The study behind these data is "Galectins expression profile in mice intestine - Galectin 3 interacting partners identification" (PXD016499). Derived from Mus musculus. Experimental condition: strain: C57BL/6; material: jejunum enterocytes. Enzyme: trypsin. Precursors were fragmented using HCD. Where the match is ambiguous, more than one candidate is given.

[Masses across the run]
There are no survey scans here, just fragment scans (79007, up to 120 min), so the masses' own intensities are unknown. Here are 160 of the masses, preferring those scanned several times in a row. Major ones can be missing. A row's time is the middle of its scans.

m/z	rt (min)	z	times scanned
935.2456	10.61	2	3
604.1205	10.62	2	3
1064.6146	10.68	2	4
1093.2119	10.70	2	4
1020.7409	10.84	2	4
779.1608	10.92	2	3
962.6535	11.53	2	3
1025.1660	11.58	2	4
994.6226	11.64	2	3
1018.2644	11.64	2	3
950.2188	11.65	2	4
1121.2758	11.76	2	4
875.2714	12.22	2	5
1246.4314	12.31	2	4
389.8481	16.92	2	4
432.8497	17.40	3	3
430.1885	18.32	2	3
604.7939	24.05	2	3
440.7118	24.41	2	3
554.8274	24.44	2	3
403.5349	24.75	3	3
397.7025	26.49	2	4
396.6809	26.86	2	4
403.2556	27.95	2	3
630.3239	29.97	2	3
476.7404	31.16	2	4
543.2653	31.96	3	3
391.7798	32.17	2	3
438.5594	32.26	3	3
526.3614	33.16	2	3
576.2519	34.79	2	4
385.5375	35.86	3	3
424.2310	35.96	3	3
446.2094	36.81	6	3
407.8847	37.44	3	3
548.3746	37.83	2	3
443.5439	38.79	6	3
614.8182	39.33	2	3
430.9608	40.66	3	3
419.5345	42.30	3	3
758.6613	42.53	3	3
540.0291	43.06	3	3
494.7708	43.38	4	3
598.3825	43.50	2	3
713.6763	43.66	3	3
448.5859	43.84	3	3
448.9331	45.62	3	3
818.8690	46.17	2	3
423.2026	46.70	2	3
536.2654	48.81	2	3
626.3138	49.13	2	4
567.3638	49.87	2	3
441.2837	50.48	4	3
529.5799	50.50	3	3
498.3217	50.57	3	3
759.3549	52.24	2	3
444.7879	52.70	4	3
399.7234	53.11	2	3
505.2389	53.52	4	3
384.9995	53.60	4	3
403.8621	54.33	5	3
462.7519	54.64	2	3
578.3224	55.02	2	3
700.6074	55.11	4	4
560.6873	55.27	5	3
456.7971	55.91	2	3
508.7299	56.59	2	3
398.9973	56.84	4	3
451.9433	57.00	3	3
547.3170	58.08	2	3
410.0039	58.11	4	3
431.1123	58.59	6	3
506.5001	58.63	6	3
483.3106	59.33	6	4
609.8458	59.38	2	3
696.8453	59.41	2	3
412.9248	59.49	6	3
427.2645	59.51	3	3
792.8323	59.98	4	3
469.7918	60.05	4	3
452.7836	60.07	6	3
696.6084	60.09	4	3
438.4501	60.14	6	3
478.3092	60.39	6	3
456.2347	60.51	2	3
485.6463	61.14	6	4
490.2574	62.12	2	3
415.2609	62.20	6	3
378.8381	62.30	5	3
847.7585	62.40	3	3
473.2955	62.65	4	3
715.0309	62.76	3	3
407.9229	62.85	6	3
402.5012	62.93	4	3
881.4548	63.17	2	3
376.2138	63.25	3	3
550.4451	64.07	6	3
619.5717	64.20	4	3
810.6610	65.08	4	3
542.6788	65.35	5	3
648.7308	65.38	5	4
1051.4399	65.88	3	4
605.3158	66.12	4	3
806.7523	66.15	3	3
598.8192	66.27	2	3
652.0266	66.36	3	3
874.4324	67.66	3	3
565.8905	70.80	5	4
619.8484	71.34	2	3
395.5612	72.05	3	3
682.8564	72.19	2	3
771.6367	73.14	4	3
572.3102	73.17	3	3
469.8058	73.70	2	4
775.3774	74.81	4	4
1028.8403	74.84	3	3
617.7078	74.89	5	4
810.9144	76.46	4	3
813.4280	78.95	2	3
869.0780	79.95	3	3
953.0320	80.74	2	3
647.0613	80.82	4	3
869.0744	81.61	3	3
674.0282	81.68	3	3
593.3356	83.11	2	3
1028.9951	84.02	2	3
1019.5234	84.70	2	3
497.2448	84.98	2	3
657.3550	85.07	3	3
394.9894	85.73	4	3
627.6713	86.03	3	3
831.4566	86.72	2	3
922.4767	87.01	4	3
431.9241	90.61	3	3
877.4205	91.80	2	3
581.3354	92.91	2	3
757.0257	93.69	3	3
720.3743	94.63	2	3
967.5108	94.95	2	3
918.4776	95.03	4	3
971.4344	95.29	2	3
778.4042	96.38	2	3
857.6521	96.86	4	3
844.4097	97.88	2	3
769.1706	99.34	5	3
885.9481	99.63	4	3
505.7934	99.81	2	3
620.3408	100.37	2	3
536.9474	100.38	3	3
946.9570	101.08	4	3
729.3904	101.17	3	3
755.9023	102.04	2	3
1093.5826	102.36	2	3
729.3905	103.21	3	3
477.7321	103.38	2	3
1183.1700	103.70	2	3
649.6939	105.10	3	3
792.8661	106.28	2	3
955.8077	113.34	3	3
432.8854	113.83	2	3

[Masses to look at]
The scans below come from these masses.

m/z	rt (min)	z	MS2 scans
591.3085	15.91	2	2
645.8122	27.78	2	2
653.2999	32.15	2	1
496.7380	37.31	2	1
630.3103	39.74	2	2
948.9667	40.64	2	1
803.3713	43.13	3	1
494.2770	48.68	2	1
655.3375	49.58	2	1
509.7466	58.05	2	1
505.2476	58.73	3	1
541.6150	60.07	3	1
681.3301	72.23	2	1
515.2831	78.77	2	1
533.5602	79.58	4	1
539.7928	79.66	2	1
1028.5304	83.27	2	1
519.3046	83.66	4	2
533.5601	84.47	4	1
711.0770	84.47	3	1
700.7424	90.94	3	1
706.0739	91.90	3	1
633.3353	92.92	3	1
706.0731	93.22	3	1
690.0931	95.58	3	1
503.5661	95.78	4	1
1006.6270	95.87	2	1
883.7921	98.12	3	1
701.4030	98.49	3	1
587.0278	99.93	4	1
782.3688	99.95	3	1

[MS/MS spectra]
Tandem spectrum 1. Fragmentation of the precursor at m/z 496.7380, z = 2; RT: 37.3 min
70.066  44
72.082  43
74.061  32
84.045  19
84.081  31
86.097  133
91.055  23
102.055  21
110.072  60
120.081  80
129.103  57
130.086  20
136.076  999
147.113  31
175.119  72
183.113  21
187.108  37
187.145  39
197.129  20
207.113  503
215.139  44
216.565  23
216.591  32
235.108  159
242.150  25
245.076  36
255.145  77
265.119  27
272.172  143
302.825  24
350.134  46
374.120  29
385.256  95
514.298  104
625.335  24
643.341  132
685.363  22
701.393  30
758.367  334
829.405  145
Proposed peptide: YADEEIPR
Confidence: 0.99
Labelled peaks: 175.119 is y(1), 272.172 is y(2), 385.256 is y(3), 514.298 is y(4), 643.341 is y(5), 758.367 is y(6), 829.405 is y(7), 235.108 is b(2), 350.134 is b(3), 255.145 is y(2)-NH3, 625.335 is y(5)-H2O, 207.113 is a(2), 245.076 is int. DE, 374.120 is int. DEE, 70.066 is Imm-P, 84.045 is Imm-E-H2O, 86.097 is Imm-L/I, 102.055 is Imm-E, 136.076 is Imm-Y

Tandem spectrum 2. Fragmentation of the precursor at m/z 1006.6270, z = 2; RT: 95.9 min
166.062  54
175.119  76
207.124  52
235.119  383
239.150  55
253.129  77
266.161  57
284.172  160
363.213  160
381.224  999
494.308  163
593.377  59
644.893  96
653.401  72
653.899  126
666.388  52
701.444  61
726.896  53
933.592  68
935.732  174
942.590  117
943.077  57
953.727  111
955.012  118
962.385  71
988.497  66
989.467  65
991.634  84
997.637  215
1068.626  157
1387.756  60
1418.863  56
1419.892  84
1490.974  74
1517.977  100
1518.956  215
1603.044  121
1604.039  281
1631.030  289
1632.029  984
Proposed peptide: VRIPAEVLILNSIVLPHK picked at isotope +1
Confidence: 0.90
Labelled peaks: 284.172 is y(2), 381.224 is y(3), 494.308 is y(4), 593.377 is y(5), 666.388 is b(6), 991.634 is b(9), 653.401 is b(12)++, 1418.863 is b(13), 1631.030 is b(15), 266.161 is y(2)-H2O, 363.213 is y(3)-H2O, 239.150 is b(2)-NH3, 644.893 is b(12)-NH3++, 653.899 is b(12)++ M+1, 1632.029 is b(15) M+1

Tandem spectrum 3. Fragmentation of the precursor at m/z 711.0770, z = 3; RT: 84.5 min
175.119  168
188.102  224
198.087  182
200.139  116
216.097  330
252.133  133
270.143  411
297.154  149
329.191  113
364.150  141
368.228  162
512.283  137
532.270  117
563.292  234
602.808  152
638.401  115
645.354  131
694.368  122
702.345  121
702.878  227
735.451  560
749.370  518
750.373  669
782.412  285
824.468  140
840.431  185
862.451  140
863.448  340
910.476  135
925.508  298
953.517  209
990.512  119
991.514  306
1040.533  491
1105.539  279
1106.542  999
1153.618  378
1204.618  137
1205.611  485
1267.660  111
Proposed peptide: AGVH[+57.0215]TFLGIPFAKPPVGPLR
Confidence: 0.30
Labelled peaks: 175.119 is y(1), 638.401 is y(6), 735.451 is y(7), 368.228 is y(7)++, 840.431 is b(8), 953.517 is b(9), 200.139 is a(3)

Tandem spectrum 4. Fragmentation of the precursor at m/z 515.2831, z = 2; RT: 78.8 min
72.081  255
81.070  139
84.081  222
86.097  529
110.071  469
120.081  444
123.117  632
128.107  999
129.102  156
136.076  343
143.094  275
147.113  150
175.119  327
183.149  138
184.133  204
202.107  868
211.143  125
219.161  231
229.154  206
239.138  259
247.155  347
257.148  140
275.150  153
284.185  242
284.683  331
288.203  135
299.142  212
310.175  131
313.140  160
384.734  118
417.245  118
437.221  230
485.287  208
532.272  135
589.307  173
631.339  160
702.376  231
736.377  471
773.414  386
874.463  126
Proposed peptide: [+42.0106]-LTAAVDELR
Confidence: 0.85
Labelled peaks: 175.119 is y(1), 288.203 is y(2), 417.245 is y(3), 532.272 is y(4), 631.339 is y(5), 702.376 is y(6), 773.414 is y(7), 874.463 is y(8), 257.148 is b(2), 239.138 is b(2)-H2O, 310.175 is b(3)-H2O, 128.107 is a(1), 229.154 is a(2), 72.081 is Imm-V, 86.097 is Imm-L/I

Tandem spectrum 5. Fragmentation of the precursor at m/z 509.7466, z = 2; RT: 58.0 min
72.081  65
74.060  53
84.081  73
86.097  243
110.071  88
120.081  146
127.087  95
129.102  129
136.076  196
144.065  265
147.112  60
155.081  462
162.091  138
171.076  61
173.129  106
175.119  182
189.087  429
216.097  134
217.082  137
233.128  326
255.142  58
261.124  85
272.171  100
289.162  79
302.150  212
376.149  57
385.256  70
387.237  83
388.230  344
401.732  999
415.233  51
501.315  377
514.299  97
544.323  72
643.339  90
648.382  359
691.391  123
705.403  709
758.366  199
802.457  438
Compared with scan 1, this peptide measures about 26.02 Da heavier. The peaks in common include that scan's y(1), y(2), y(3), y(4), y(5) and y(6). Moved by the same mass: that scan's b(2) to 261.124, b(3) to 376.149.
Proposed peptide: [+26.0157]-YADEEIPR
Confidence: 0.70
Labelled peaks: 175.119 is y(1), 272.171 is y(2), 385.256 is y(3), 514.299 is y(4), 643.339 is y(5), 758.366 is y(6), 261.124 is b(2), 376.149 is b(3), 255.142 is y(2)-NH3, 162.091 is a(1), 233.128 is a(2), 86.097 is Imm-L/I, 136.076 is Imm-Y

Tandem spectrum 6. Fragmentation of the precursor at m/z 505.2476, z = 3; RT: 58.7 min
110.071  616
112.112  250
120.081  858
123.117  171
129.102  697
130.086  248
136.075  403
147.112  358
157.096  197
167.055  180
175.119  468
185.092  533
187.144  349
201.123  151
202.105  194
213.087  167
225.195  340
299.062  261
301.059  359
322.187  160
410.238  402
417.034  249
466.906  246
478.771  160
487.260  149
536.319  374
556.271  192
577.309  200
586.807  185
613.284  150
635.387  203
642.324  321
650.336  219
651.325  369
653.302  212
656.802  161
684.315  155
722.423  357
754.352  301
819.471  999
Proposed peptide: DPESEHPSVTLFR
Confidence: 0.99
Labelled peaks: 175.119 is y(1), 322.187 is y(2), 536.319 is y(4), 635.387 is y(5), 722.423 is y(6), 819.471 is y(7), 410.238 is y(7)++, 478.771 is y(8)++, 586.807 is y(10)++, 651.325 is y(11)++, 466.906 is y(12)+++, 213.087 is b(2), 642.324 is y(11)-H2O++, 185.092 is a(2), 201.123 is int. VT, 110.071 is Imm-H, 120.081 is Imm-F

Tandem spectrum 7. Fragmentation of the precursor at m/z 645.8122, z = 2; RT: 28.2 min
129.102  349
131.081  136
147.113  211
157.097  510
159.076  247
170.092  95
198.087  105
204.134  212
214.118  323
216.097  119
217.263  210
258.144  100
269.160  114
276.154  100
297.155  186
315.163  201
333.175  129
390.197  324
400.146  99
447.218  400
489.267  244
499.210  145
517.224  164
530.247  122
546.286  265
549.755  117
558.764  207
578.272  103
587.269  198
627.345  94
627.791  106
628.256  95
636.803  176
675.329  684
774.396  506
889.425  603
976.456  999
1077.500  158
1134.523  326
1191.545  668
Proposed peptide: VGGTSDVE[+57.0215]VNEK
Confidence: 0.65
Labelled peaks: 147.113 is y(1), 276.154 is y(2), 390.197 is y(3), 489.267 is y(4), 675.329 is y(5), 774.396 is y(6), 889.425 is y(7), 976.456 is y(8), 1077.500 is y(9), 1134.523 is y(10), 1191.545 is y(11), 157.097 is b(2), 214.118 is b(3), 315.163 is b(4), 517.224 is b(6), 258.144 is y(2)-H2O, 530.247 is y(9)-H2O++, 558.764 is y(10)-H2O++, 587.269 is y(11)-H2O++, 297.155 is b(4)-H2O, 499.210 is b(6)-H2O, 129.102 is a(2), 636.803 is precursor-H2O++, 131.081 is int. GT-CO, 159.076 is int. GT, 198.087 is int. GGT-H2O, 216.097 is int. GGT

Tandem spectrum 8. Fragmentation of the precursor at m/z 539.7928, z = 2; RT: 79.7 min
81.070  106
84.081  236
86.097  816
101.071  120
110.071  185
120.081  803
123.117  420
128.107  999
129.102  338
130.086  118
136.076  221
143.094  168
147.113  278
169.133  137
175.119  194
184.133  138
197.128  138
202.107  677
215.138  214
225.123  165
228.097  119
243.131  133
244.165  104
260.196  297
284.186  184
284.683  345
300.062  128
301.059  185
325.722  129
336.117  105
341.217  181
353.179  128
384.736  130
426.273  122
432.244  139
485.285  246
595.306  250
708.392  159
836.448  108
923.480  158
Proposed peptide: [+42.0106]-ISQLYGDLK
Confidence: 0.85
Labelled peaks: 147.113 is y(1), 260.196 is y(2), 432.244 is y(4), 595.306 is y(5), 708.392 is y(6), 836.448 is y(7), 923.480 is y(8), 243.131 is b(2), 129.102 is y(1)-H2O, 130.086 is y(1)-NH3, 225.123 is b(2)-H2O, 353.179 is b(3)-H2O, 128.107 is a(1), 215.138 is a(2), 336.117 is int. YGD, 84.081 is Imm-K-NH3, 86.097 is Imm-L/I, 101.071 is Imm-Q, 136.076 is Imm-Y

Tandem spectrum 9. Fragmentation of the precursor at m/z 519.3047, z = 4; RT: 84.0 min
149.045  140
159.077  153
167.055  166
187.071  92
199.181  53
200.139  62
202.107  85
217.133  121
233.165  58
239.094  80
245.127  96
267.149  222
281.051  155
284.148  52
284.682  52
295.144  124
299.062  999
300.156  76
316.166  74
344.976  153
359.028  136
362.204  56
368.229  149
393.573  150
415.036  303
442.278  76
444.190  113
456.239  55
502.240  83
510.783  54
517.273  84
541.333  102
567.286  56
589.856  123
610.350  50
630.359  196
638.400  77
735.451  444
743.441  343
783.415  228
Proposed peptide: AGVHTFLGIPFAKPPVGPLR
Confidence: 0.90
Labelled peaks: 442.278 is y(4), 638.400 is y(6), 735.451 is y(7), 368.229 is y(7)++, 541.333 is y(10)++, 589.856 is y(11)++, 393.573 is y(11)+++, 783.415 is b(8), 200.139 is a(3), 316.166 is int. PFA

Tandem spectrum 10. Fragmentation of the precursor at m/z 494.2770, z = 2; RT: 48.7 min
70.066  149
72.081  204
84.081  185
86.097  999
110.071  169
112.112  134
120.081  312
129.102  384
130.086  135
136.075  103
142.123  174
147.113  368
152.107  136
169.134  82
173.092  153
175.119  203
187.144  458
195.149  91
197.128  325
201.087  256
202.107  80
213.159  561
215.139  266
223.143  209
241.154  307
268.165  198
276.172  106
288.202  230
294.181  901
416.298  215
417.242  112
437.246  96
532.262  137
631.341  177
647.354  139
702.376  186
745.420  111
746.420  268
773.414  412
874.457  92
Relative to scan 4, this peptide measures about 42.01 Da lighter. Shared peaks include scan 4's y(1), y(2), y(3), y(5), y(6), y(7) and y(8). Moved by the same mass: that scan's b(2) to 215.139.
Proposed peptide: LTAAVDELR
Confidence: 0.99
Labelled peaks: 175.119 is y(1), 288.202 is y(2), 417.242 is y(3), 631.341 is y(5), 702.376 is y(6), 773.414 is y(7), 874.457 is y(8), 215.139 is b(2), 197.128 is b(2)-H2O, 268.165 is b(3)-H2O, 187.144 is a(2), 72.081 is Imm-V, 86.097 is Imm-L/I

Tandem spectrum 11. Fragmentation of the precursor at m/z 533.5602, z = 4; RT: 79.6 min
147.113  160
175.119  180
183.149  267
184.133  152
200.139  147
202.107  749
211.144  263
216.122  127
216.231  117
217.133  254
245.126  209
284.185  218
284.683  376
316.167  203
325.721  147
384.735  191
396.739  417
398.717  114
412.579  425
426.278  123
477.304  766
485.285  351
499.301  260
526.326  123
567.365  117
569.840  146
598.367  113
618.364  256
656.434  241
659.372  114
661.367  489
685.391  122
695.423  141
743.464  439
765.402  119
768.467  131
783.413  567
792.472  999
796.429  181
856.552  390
Proposed peptide: none found

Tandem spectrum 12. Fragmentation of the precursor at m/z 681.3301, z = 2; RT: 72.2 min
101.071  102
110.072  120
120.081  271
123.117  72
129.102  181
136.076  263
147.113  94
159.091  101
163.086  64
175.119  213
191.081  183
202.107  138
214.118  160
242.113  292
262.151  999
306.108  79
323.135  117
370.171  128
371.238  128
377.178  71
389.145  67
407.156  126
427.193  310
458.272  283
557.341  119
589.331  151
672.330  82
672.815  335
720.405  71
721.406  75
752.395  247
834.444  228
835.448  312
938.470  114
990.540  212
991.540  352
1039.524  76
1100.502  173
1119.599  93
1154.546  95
Proposed peptide: KGDTWYLVDSR plus a sodium ion in place of a proton (+21.982 Da), site not determined
Confidence: 0.90
Labelled peaks: 175.119 is y(1), 262.151 is y(2), 377.178 is y(3), 589.331 is y(5), 752.395 is y(6), 938.470 is y(7), 1039.524 is y(8), 323.135 is b(3), 1100.502 is b(9), 306.108 is b(3)-NH3, 407.156 is b(4)-NH3, 672.815 is precursor-NH3++, 136.076 is Imm-Y, 159.091 is Imm-W

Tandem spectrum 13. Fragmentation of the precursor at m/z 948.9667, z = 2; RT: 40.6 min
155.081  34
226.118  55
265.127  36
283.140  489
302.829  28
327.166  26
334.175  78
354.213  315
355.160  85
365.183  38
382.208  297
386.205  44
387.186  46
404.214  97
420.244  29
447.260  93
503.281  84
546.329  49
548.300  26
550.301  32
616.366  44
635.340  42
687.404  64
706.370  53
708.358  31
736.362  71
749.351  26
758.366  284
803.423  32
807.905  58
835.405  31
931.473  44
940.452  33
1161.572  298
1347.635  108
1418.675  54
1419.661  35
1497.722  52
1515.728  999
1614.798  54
Proposed peptide: GPQVPAGEPTQEASGATATK
Confidence: 0.99
Labelled peaks: 420.244 is y(4), 548.300 is y(6), 635.340 is y(7), 706.370 is y(8), 835.405 is y(9), 1161.572 is y(12), 1347.635 is y(14), 1418.675 is y(15), 1515.728 is y(16), 758.366 is y(16)++, 1614.798 is y(17), 807.905 is y(17)++, 155.081 is b(2), 283.140 is b(3), 382.208 is b(4), 550.301 is b(6), 736.362 is b(8), 1497.722 is y(16)-H2O, 265.127 is b(3)-H2O, 365.183 is b(4)-NH3, 354.213 is a(4), 940.452 is precursor-NH3++, 226.118 is int. PQ, 327.166 is int. PTQ, 355.160 is int. PAGE

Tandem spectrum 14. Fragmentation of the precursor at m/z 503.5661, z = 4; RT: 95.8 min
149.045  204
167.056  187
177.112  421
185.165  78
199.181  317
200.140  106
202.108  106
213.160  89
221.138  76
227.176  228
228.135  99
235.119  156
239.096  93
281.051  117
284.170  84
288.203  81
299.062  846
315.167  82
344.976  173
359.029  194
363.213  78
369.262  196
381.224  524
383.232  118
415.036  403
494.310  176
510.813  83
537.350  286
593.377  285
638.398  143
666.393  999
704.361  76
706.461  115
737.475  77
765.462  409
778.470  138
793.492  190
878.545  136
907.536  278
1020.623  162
Proposed peptide: VRIPAEVLILNSIVLPHK
Confidence: 0.99
Labelled peaks: 284.170 is y(2), 381.224 is y(3), 494.310 is y(4), 593.377 is y(5), 706.461 is y(6), 793.492 is y(7), 907.536 is y(8), 1020.623 is y(9), 510.813 is y(9)++, 369.262 is b(3), 537.350 is b(5), 666.393 is b(6), 765.462 is b(7), 383.232 is b(7)++, 878.545 is b(8), 363.213 is y(3)-H2O, 638.398 is a(6), 185.165 is int. VL-CO, 199.181 is int. LI-CO, 200.140 is int. LN-CO, 213.160 is int. VL, 227.176 is int. LI, 228.135 is int. LN, 235.119 is int. PH, 315.167 is int. LNS

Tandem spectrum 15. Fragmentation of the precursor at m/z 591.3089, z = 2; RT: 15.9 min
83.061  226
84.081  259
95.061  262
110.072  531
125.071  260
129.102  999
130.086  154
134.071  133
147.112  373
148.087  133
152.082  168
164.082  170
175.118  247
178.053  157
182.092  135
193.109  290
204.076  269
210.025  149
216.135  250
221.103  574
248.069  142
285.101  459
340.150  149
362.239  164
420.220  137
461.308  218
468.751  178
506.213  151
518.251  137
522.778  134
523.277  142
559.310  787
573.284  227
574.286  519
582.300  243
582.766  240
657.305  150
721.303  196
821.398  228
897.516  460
Proposed peptide: HM[+15.9949]HIADVSKK
Confidence: 0.99
Labelled peaks: 147.112 is y(1), 362.239 is y(3), 461.308 is y(4), 897.516 is y(8), 522.778 is y(9)++, 285.101 is b(2), 721.303 is b(6), 518.251 is b(9)++, 129.102 is y(1)-H2O, 130.086 is y(1)-NH3, 559.310 is y(5)-NH3, 221.103 is b(2)-CH4SO, 657.305 is b(6)-CH4SO, 582.300 is precursor-H2O++, 84.081 is Imm-K-NH3, 110.072 is Imm-H, 523.277 is y(9)++ M+1

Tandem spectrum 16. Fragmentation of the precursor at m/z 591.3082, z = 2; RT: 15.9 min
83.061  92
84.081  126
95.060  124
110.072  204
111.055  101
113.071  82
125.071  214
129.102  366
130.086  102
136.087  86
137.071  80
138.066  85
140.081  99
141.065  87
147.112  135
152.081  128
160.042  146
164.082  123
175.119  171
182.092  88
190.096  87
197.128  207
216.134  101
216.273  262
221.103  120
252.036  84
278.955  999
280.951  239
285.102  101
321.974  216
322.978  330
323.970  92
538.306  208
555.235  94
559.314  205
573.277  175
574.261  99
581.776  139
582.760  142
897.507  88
Same precursor as scan 15 and at about the same time. Recurring here: scan 15's b(2), y(1) and y(8).
Proposed peptide: HM[+15.9949]HIADVSKK
Confidence: 0.60
Labelled peaks: 147.112 is y(1), 897.507 is y(8), 285.102 is b(2), 129.102 is y(1)-H2O, 130.086 is y(1)-NH3, 559.314 is y(5)-NH3, 221.103 is b(2)-CH4SO, 84.081 is Imm-K-NH3, 110.072 is Imm-H

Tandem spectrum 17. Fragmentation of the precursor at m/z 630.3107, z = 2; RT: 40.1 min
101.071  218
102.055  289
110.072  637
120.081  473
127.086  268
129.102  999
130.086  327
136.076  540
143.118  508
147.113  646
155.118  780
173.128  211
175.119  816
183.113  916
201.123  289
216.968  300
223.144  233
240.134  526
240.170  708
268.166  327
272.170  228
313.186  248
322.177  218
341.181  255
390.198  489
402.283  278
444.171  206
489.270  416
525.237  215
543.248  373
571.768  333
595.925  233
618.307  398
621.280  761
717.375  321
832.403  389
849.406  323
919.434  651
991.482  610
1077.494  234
Proposed peptide: [+26.0157]-VGGTSDVEVNEK
Confidence: 0.90
Labelled peaks: 147.113 is y(1), 390.198 is y(3), 489.270 is y(4), 618.307 is y(5), 717.375 is y(6), 832.403 is y(7), 919.434 is y(8), 1077.494 is y(10), 183.113 is b(2), 240.134 is b(3), 341.181 is b(4), 129.102 is y(1)-H2O, 130.086 is y(1)-NH3, 155.118 is a(2), 313.186 is a(4), 102.055 is Imm-E

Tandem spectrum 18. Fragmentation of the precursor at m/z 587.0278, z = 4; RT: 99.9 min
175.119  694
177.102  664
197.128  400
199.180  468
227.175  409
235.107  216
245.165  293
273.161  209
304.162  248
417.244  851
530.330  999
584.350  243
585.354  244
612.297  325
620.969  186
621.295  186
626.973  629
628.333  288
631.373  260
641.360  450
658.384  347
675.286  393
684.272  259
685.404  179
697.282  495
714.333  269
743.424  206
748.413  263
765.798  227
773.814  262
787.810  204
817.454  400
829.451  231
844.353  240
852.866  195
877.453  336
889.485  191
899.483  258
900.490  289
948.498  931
Proposed peptide: GFFDPNTHENLTYLQLLER + a calcium ion in place of two protons (+37.947 Da) (site open)
Confidence: 0.40
Labelled peaks: 175.119 is y(1), 304.162 is y(2), 417.244 is y(3), 530.330 is y(4), 658.384 is y(5), 714.333 is y(17)+++, 787.810 is b(13)++, 844.353 is b(14)++, 641.360 is y(5)-NH3, 697.282 is b(12)-H2O++, 177.102 is a(2)

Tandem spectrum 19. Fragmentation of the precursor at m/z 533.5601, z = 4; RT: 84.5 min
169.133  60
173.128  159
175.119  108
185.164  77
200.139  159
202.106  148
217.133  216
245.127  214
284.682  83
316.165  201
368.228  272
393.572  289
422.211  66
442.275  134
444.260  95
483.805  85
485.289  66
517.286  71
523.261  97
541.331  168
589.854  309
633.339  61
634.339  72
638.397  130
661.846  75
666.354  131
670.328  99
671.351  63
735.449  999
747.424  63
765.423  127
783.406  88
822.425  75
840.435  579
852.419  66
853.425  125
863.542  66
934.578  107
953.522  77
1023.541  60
Proposed peptide: AGVH[+57.0215]TFLGIPFAKPPVGPLR
Confidence: 0.35
Other candidates: [+57.0215]-AGVHTFLGIPFAKPPVGPLR (prob. 0.35)
These differ only in where the modification sits.
Labelled peaks (best match): 175.119 is y(1), 442.275 is y(4), 638.397 is y(6), 735.449 is y(7), 368.228 is y(7)++, 863.542 is y(8), 934.578 is y(9), 541.331 is y(10)++, 589.854 is y(11)++, 393.572 is y(11)+++, 422.211 is b(4), 523.261 is b(5), 670.328 is b(6), 783.406 is b(7), 840.435 is b(8), 953.522 is b(9), 747.424 is b(14)++, 822.425 is b(8)-H2O, 200.139 is a(3), 217.133 is int. PF-CO, 245.127 is int. PF, 316.165 is int. PFA, 444.260 is int. PFAK

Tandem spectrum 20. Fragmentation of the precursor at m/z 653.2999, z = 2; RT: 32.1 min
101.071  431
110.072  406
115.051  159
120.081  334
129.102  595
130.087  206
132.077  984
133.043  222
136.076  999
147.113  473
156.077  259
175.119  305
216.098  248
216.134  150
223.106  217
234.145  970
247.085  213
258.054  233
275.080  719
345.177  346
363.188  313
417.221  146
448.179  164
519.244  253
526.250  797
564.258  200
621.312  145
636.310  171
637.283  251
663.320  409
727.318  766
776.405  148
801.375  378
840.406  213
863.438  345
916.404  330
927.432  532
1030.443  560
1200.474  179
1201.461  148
Proposed peptide: YSQSIYM[+15.9949]QNR
Confidence: 0.99
Labelled peaks: 175.119 is y(1), 417.221 is y(3), 564.258 is y(4), 727.318 is y(5), 840.406 is y(6), 927.432 is y(7), 663.320 is y(5)-CH4SO, 776.405 is y(6)-CH4SO, 863.438 is y(7)-CH4SO, 519.244 is y(8)-H2O++, 448.179 is b(4)-H2O, 223.106 is a(2), 101.071 is Imm-Q, 136.076 is Imm-Y
Apparently also in the isolation window: NC[+57.0215]NDFQYESK (2+, m/z 652.76): 147.113 is y(1), 234.145 is y(2), 275.080 is b(2), 363.188 is y(3), 526.250 is y(4), 801.375 is y(6), 916.404 is y(7), 1030.443 is y(8)

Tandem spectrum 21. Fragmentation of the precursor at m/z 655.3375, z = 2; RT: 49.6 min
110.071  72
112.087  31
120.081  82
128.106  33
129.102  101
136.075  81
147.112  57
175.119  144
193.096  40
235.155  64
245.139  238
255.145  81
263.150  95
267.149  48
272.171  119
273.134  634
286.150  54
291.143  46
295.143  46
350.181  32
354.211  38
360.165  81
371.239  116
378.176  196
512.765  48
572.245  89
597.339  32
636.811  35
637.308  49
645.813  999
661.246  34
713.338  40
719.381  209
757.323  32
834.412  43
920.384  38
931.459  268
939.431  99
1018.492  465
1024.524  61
Proposed peptide: [+42.0106]-SRPC[+57.0215]GLPEPVR
Confidence: 0.85
Labelled peaks: 175.119 is y(1), 371.239 is y(3), 597.339 is y(5), 1024.524 is y(9), 512.765 is y(9)++, 286.150 is b(2), 713.338 is b(6), 939.431 is b(8), 354.211 is y(3)-NH3, 112.087 is Imm-R-NH3

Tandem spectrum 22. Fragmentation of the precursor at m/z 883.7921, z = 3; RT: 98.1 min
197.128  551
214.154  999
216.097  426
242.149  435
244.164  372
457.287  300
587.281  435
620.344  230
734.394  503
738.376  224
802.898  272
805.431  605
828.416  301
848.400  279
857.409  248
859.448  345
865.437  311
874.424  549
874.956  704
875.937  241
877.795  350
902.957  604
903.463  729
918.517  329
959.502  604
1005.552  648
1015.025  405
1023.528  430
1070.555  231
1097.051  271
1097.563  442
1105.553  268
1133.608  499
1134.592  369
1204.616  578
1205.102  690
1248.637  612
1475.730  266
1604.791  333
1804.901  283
Proposed peptide: QITNFQLSIENLDQSLANYGRPK
Confidence: 0.99
Labelled peaks: 244.164 is y(2), 457.287 is y(4), 620.344 is y(5), 734.394 is y(6), 805.431 is y(7), 918.517 is y(8), 1005.552 is y(9), 1133.608 is y(10), 1248.637 is y(11), 738.376 is y(13)++, 1604.791 is y(14), 802.898 is y(14)++, 859.448 is y(15)++, 1804.901 is y(16), 902.957 is y(16)++, 959.502 is y(17)++, 1023.528 is y(18)++, 1097.051 is y(19)++, 1204.616 is y(21)++, 242.149 is b(2), 1015.025 is y(18)-NH3++, 587.281 is b(5)-NH3, 828.416 is b(7)-NH3, 214.154 is a(2), 877.795 is precursor-H2O+++, 216.097 is int. TN, 903.463 is y(16)++ M+1

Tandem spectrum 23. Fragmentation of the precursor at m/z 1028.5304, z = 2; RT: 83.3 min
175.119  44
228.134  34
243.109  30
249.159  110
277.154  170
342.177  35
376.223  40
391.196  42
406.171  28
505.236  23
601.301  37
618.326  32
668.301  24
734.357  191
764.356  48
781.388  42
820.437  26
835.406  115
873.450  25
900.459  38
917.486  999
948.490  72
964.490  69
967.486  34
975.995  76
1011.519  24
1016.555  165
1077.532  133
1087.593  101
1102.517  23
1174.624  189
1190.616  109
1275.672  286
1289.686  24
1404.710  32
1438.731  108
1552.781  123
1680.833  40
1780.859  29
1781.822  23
Proposed peptide: LYVQNYTSAVPGTC[+57.0215]LTIR
Confidence: 0.99
Labelled peaks: 175.119 is y(1), 820.437 is y(7), 917.486 is y(8), 1016.555 is y(9), 1087.593 is y(10), 1174.624 is y(11), 1275.672 is y(12), 1438.731 is y(13), 1552.781 is y(14), 1680.833 is y(15), 277.154 is b(2), 376.223 is b(3), 618.326 is b(5), 781.388 is b(6), 900.459 is y(8)-NH3, 601.301 is b(5)-NH3, 764.356 is b(6)-NH3, 249.159 is a(2), 228.134 is int. VQ, 243.109 is int. QN, 342.177 is int. VQN, 391.196 is int. YVQ, 406.171 is int. QNY

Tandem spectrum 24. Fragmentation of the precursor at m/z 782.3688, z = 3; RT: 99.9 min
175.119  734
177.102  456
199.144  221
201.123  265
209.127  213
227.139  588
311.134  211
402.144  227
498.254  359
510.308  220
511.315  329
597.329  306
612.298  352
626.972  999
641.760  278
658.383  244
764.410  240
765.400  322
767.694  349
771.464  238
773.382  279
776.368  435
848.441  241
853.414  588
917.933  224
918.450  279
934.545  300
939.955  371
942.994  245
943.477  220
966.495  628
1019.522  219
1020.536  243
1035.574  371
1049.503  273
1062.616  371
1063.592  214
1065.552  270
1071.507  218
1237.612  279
Proposed peptide: GFFDPNTHENLTYLQLLER with a calcium ion in place of two protons (+37.947 Da); the site is not settled
Confidence: 0.40
Labelled peaks: 175.119 is y(1), 209.127 is y(3)++, 658.383 is y(5), 771.464 is y(6), 934.545 is y(7), 1035.574 is y(8), 939.955 is y(15)++, 177.102 is a(2), 776.368 is precursor-H2O+++

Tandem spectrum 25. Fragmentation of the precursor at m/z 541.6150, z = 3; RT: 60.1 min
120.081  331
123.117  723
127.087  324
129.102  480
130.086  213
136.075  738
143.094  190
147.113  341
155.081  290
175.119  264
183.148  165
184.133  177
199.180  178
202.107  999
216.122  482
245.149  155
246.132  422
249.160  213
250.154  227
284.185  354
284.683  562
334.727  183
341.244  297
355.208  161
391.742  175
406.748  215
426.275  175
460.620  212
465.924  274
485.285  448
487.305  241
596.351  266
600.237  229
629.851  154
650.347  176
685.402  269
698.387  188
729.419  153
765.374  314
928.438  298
Proposed peptide: [+42.0106]-HQEYLNSILQHAK
Confidence: 0.35
Labelled peaks: 147.113 is y(1), 355.208 is y(3), 596.351 is y(5), 600.237 is b(4), 129.102 is y(1)-H2O, 130.086 is y(1)-NH3, 136.075 is Imm-Y

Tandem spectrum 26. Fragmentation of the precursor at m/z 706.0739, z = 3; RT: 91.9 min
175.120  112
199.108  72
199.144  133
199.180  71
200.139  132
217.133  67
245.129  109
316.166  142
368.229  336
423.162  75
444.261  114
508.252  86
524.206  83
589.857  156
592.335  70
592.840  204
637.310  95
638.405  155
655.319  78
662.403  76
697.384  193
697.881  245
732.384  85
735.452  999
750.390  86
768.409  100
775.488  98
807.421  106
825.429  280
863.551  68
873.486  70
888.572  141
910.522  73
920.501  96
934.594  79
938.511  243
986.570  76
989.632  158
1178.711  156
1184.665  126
Against scan 9, the neutral mass is about 42.01 Da heavier. Shared peaks include scan 9's y(6), y(7), y(7)++ and y(11)++. Moved by the same mass: that scan's b(8) to 825.429.
Proposed peptide: [+42.0106]-AGVHTFLGIPFAKPPVGPLR
Confidence: 0.75
Labelled peaks: 175.120 is y(1), 638.405 is y(6), 735.452 is y(7), 368.229 is y(7)++, 863.551 is y(8), 934.594 is y(9), 1178.711 is y(11), 589.857 is y(11)++, 508.252 is b(5), 655.319 is b(6), 768.409 is b(7), 825.429 is b(8), 938.511 is b(9), 637.310 is b(6)-H2O, 750.390 is b(7)-H2O, 807.421 is b(8)-H2O, 920.501 is b(9)-H2O, 910.522 is a(9), 200.139 is int. AK, 217.133 is int. PF-CO, 245.129 is int. PF, 316.166 is int. PFA, 444.261 is int. PFAK

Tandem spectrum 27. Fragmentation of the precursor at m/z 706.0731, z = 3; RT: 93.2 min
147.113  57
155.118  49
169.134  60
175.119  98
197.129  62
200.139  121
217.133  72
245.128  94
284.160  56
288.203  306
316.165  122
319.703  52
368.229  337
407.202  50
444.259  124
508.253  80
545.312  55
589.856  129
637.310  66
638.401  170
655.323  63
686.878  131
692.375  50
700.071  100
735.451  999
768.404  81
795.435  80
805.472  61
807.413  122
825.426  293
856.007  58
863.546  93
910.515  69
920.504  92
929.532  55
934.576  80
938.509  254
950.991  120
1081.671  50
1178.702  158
Compared with scan 9, this peptide measures about 42.01 Da heavier. Shared peaks include that scan's y(6), y(7), y(7)++ and y(11)++. Moved by the same mass: that scan's b(8) to 825.426.
Proposed peptide: [+42.0106]-AGVHTFLGIPFAKPPVGPLR
Confidence: 0.85
Labelled peaks: 175.119 is y(1), 288.203 is y(2), 638.401 is y(6), 319.703 is y(6)++, 735.451 is y(7), 368.229 is y(7)++, 863.546 is y(8), 934.576 is y(9), 1178.702 is y(11), 589.856 is y(11)++, 407.202 is b(4), 508.253 is b(5), 655.323 is b(6), 768.404 is b(7), 825.426 is b(8), 938.509 is b(9), 637.310 is b(6)-H2O, 807.413 is b(8)-H2O, 920.504 is b(9)-H2O, 910.515 is a(9), 700.071 is precursor-H2O+++, 169.134 is int. PV-CO, 197.129 is int. PV, 200.139 is int. AK, 217.133 is int. PF-CO, 245.128 is int. PF, 316.165 is int. PFA, 444.259 is int. PFAK

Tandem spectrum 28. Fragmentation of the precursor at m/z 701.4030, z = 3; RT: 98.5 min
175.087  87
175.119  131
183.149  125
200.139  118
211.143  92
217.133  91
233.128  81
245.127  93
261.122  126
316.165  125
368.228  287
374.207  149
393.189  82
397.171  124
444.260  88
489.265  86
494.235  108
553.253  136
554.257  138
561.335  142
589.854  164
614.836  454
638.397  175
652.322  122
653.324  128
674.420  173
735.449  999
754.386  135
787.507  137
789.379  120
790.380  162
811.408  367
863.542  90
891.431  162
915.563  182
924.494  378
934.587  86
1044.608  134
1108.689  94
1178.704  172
Relative to scan 9, the neutral mass is about 28.00 Da heavier. The peaks in common include that scan's y(6), y(7), y(7)++ and y(11)++. Moved by the same mass: scan 9's b(8) to 811.408.
Proposed peptide: [+27.9949]-AGVHTFLGIPFAKPPVGPLR
Confidence: 0.60
Labelled peaks: 175.119 is y(1), 638.397 is y(6), 735.449 is y(7), 368.228 is y(7)++, 863.542 is y(8), 934.587 is y(9), 1178.704 is y(11), 589.854 is y(11)++, 393.189 is b(4), 494.235 is b(5), 754.386 is b(7), 811.408 is b(8), 924.494 is b(9), 183.149 is int. IP-CO, 200.139 is int. AK, 211.143 is int. IP, 217.133 is int. PF-CO, 245.127 is int. PF, 316.165 is int. PFA, 444.260 is int. PFAK, 561.335 is int. PPVGPL

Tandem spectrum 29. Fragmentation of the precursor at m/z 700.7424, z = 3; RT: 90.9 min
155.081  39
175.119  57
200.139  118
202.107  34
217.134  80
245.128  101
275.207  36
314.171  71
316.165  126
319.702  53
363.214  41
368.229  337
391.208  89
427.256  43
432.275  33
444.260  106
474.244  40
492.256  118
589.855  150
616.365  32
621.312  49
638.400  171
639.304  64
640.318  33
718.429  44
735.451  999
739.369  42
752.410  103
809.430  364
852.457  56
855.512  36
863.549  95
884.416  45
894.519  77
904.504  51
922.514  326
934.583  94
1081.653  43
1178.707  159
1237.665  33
Relative to scan 9, the neutral mass is about 26.02 Da heavier. The peaks in common include that scan's y(6), y(7), y(7)++ and y(11)++. Moved by the same mass: that scan's b(8) to 809.430.
Proposed peptide: [+26.0157]-AGVHTFLGIPFAKPPVGPLR
Confidence: 0.85
Labelled peaks: 175.119 is y(1), 638.400 is y(6), 319.702 is y(6)++, 735.451 is y(7), 368.229 is y(7)++, 863.549 is y(8), 432.275 is y(8)++, 934.583 is y(9), 1081.653 is y(10), 1178.707 is y(11), 589.855 is y(11)++, 855.512 is y(16)++, 616.365 is y(17)+++, 155.081 is b(2), 391.208 is b(4), 492.256 is b(5), 752.410 is b(7), 809.430 is b(8), 922.514 is b(9), 1237.665 is b(12), 718.429 is y(7)-NH3, 474.244 is b(5)-H2O, 621.312 is b(6)-H2O, 904.504 is b(9)-H2O, 363.214 is a(4), 894.519 is a(9), 200.139 is int. AK, 217.134 is int. PF-CO, 245.128 is int. PF, 316.165 is int. PFA, 444.260 is int. PFAK

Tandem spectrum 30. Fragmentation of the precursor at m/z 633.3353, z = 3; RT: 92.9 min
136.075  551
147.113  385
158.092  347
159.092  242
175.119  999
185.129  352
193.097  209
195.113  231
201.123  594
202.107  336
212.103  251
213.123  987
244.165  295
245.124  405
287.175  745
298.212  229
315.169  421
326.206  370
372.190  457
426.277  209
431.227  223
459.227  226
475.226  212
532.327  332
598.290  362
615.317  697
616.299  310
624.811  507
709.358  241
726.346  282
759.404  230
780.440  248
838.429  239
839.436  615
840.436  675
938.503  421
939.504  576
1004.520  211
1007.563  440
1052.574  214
Proposed peptide: NPGLVLC[+57.0215]HGGIFTPFLR
Confidence: 0.65
Labelled peaks: 175.119 is y(1), 532.327 is y(4), 780.440 is y(6), 1007.563 is y(9), 212.103 is b(2), 158.092 is y(1)-NH3, 624.811 is b(12)-NH3++

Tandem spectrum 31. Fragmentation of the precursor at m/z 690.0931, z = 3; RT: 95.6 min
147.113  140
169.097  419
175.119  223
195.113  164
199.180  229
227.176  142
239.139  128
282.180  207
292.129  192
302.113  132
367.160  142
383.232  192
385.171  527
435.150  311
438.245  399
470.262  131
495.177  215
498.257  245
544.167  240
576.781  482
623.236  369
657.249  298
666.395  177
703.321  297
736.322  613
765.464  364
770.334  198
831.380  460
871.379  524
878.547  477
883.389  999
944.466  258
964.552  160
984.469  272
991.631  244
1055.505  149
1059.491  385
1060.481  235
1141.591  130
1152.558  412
Proposed peptide: VRIPAEVLILNSIVLPH[+57.0215]K
Confidence: 0.40
Labelled peaks: 147.113 is y(1), 438.245 is y(3), 964.552 is y(8), 666.395 is b(6), 765.464 is b(7), 383.232 is b(7)++, 878.547 is b(8), 991.631 is b(9)

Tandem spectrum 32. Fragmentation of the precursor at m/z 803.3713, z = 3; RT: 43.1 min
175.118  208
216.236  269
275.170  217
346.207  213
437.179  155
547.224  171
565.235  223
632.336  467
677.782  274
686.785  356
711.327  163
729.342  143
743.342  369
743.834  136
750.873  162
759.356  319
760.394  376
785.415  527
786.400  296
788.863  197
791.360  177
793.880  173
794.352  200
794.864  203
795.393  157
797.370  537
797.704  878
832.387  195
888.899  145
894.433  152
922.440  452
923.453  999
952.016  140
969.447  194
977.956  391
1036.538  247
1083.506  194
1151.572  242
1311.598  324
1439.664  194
Proposed peptide: [+42.0106]-EAGHQGPLHQC[+57.0215]DIYQSAQAGAK
Confidence: 0.70
Labelled peaks: 275.170 is y(3), 346.207 is y(4), 632.336 is y(7), 760.394 is y(8), 923.453 is y(9), 1036.538 is y(10), 1151.572 is y(11), 1311.598 is y(12), 1439.664 is y(13), 788.863 is y(14)++, 922.440 is y(17)++, 1083.506 is y(20)++, 437.179 is b(4), 565.235 is b(5), 832.387 is b(8), 969.447 is b(9), 686.785 is b(12)++, 743.342 is b(13)++, 888.899 is b(15)++, 711.327 is y(13)-H2O++, 977.956 is y(18)-NH3++, 547.224 is b(5)-H2O, 677.782 is b(12)-H2O++, 797.370 is precursor-H2O+++, 797.704 is precursor-NH3+++

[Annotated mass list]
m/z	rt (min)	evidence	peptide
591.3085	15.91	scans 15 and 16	HM[+15.9949]HIADVSKK
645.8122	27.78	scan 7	VGGTSDVE[+57.0215]VNEK (uncertain)
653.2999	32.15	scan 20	YSQSIYM[+15.9949]QNR
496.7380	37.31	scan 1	YADEEIPR
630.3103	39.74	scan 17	[+26.0157]-VGGTSDVEVNEK
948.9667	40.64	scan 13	GPQVPAGEPTQEASGATATK
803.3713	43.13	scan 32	[+42.0106]-EAGHQGPLHQC[+57.0215]DIYQSAQAGAK (uncertain)
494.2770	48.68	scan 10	LTAAVDELR
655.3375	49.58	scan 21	[+42.0106]-SRPC[+57.0215]GLPEPVR
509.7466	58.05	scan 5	[+26.0157]-YADEEIPR (uncertain)
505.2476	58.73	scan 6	DPESEHPSVTLFR
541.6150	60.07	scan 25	[+42.0106]-HQEYLNSILQHAK (only a guess)
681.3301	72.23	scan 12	KGDTWYLVDSR with a sodium ion in place of a proton (+21.982 Da) (unlocalised)
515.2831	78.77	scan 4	[+42.0106]-LTAAVDELR
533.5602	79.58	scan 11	unassigned
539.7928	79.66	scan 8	[+42.0106]-ISQLYGDLK
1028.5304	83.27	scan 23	LYVQNYTSAVPGTC[+57.0215]LTIR
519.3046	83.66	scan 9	AGVHTFLGIPFAKPPVGPLR
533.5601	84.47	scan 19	AGVH[+57.0215]TFLGIPFAKPPVGPLR (only a guess)
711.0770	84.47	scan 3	AGVH[+57.0215]TFLGIPFAKPPVGPLR (only a guess)
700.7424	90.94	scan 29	[+26.0157]-AGVHTFLGIPFAKPPVGPLR
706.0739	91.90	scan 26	[+42.0106]-AGVHTFLGIPFAKPPVGPLR (uncertain)
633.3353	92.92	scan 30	NPGLVLC[+57.0215]HGGIFTPFLR (uncertain)
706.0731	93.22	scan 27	[+42.0106]-AGVHTFLGIPFAKPPVGPLR
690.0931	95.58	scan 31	VRIPAEVLILNSIVLPH[+57.0215]K (only a guess)
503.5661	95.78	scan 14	VRIPAEVLILNSIVLPHK
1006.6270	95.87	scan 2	VRIPAEVLILNSIVLPHK picked at isotope +1
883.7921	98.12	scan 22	QITNFQLSIENLDQSLANYGRPK
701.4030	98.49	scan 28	[+27.9949]-AGVHTFLGIPFAKPPVGPLR (uncertain)
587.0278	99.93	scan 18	GFFDPNTHENLTYLQLLER with a calcium ion in place of two protons (+37.947 Da); the site is not settled (only a guess)
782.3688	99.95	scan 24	GFFDPNTHENLTYLQLLER and a calcium ion in place of two protons (+37.947 Da), position not fixed by the fragments (only a guess)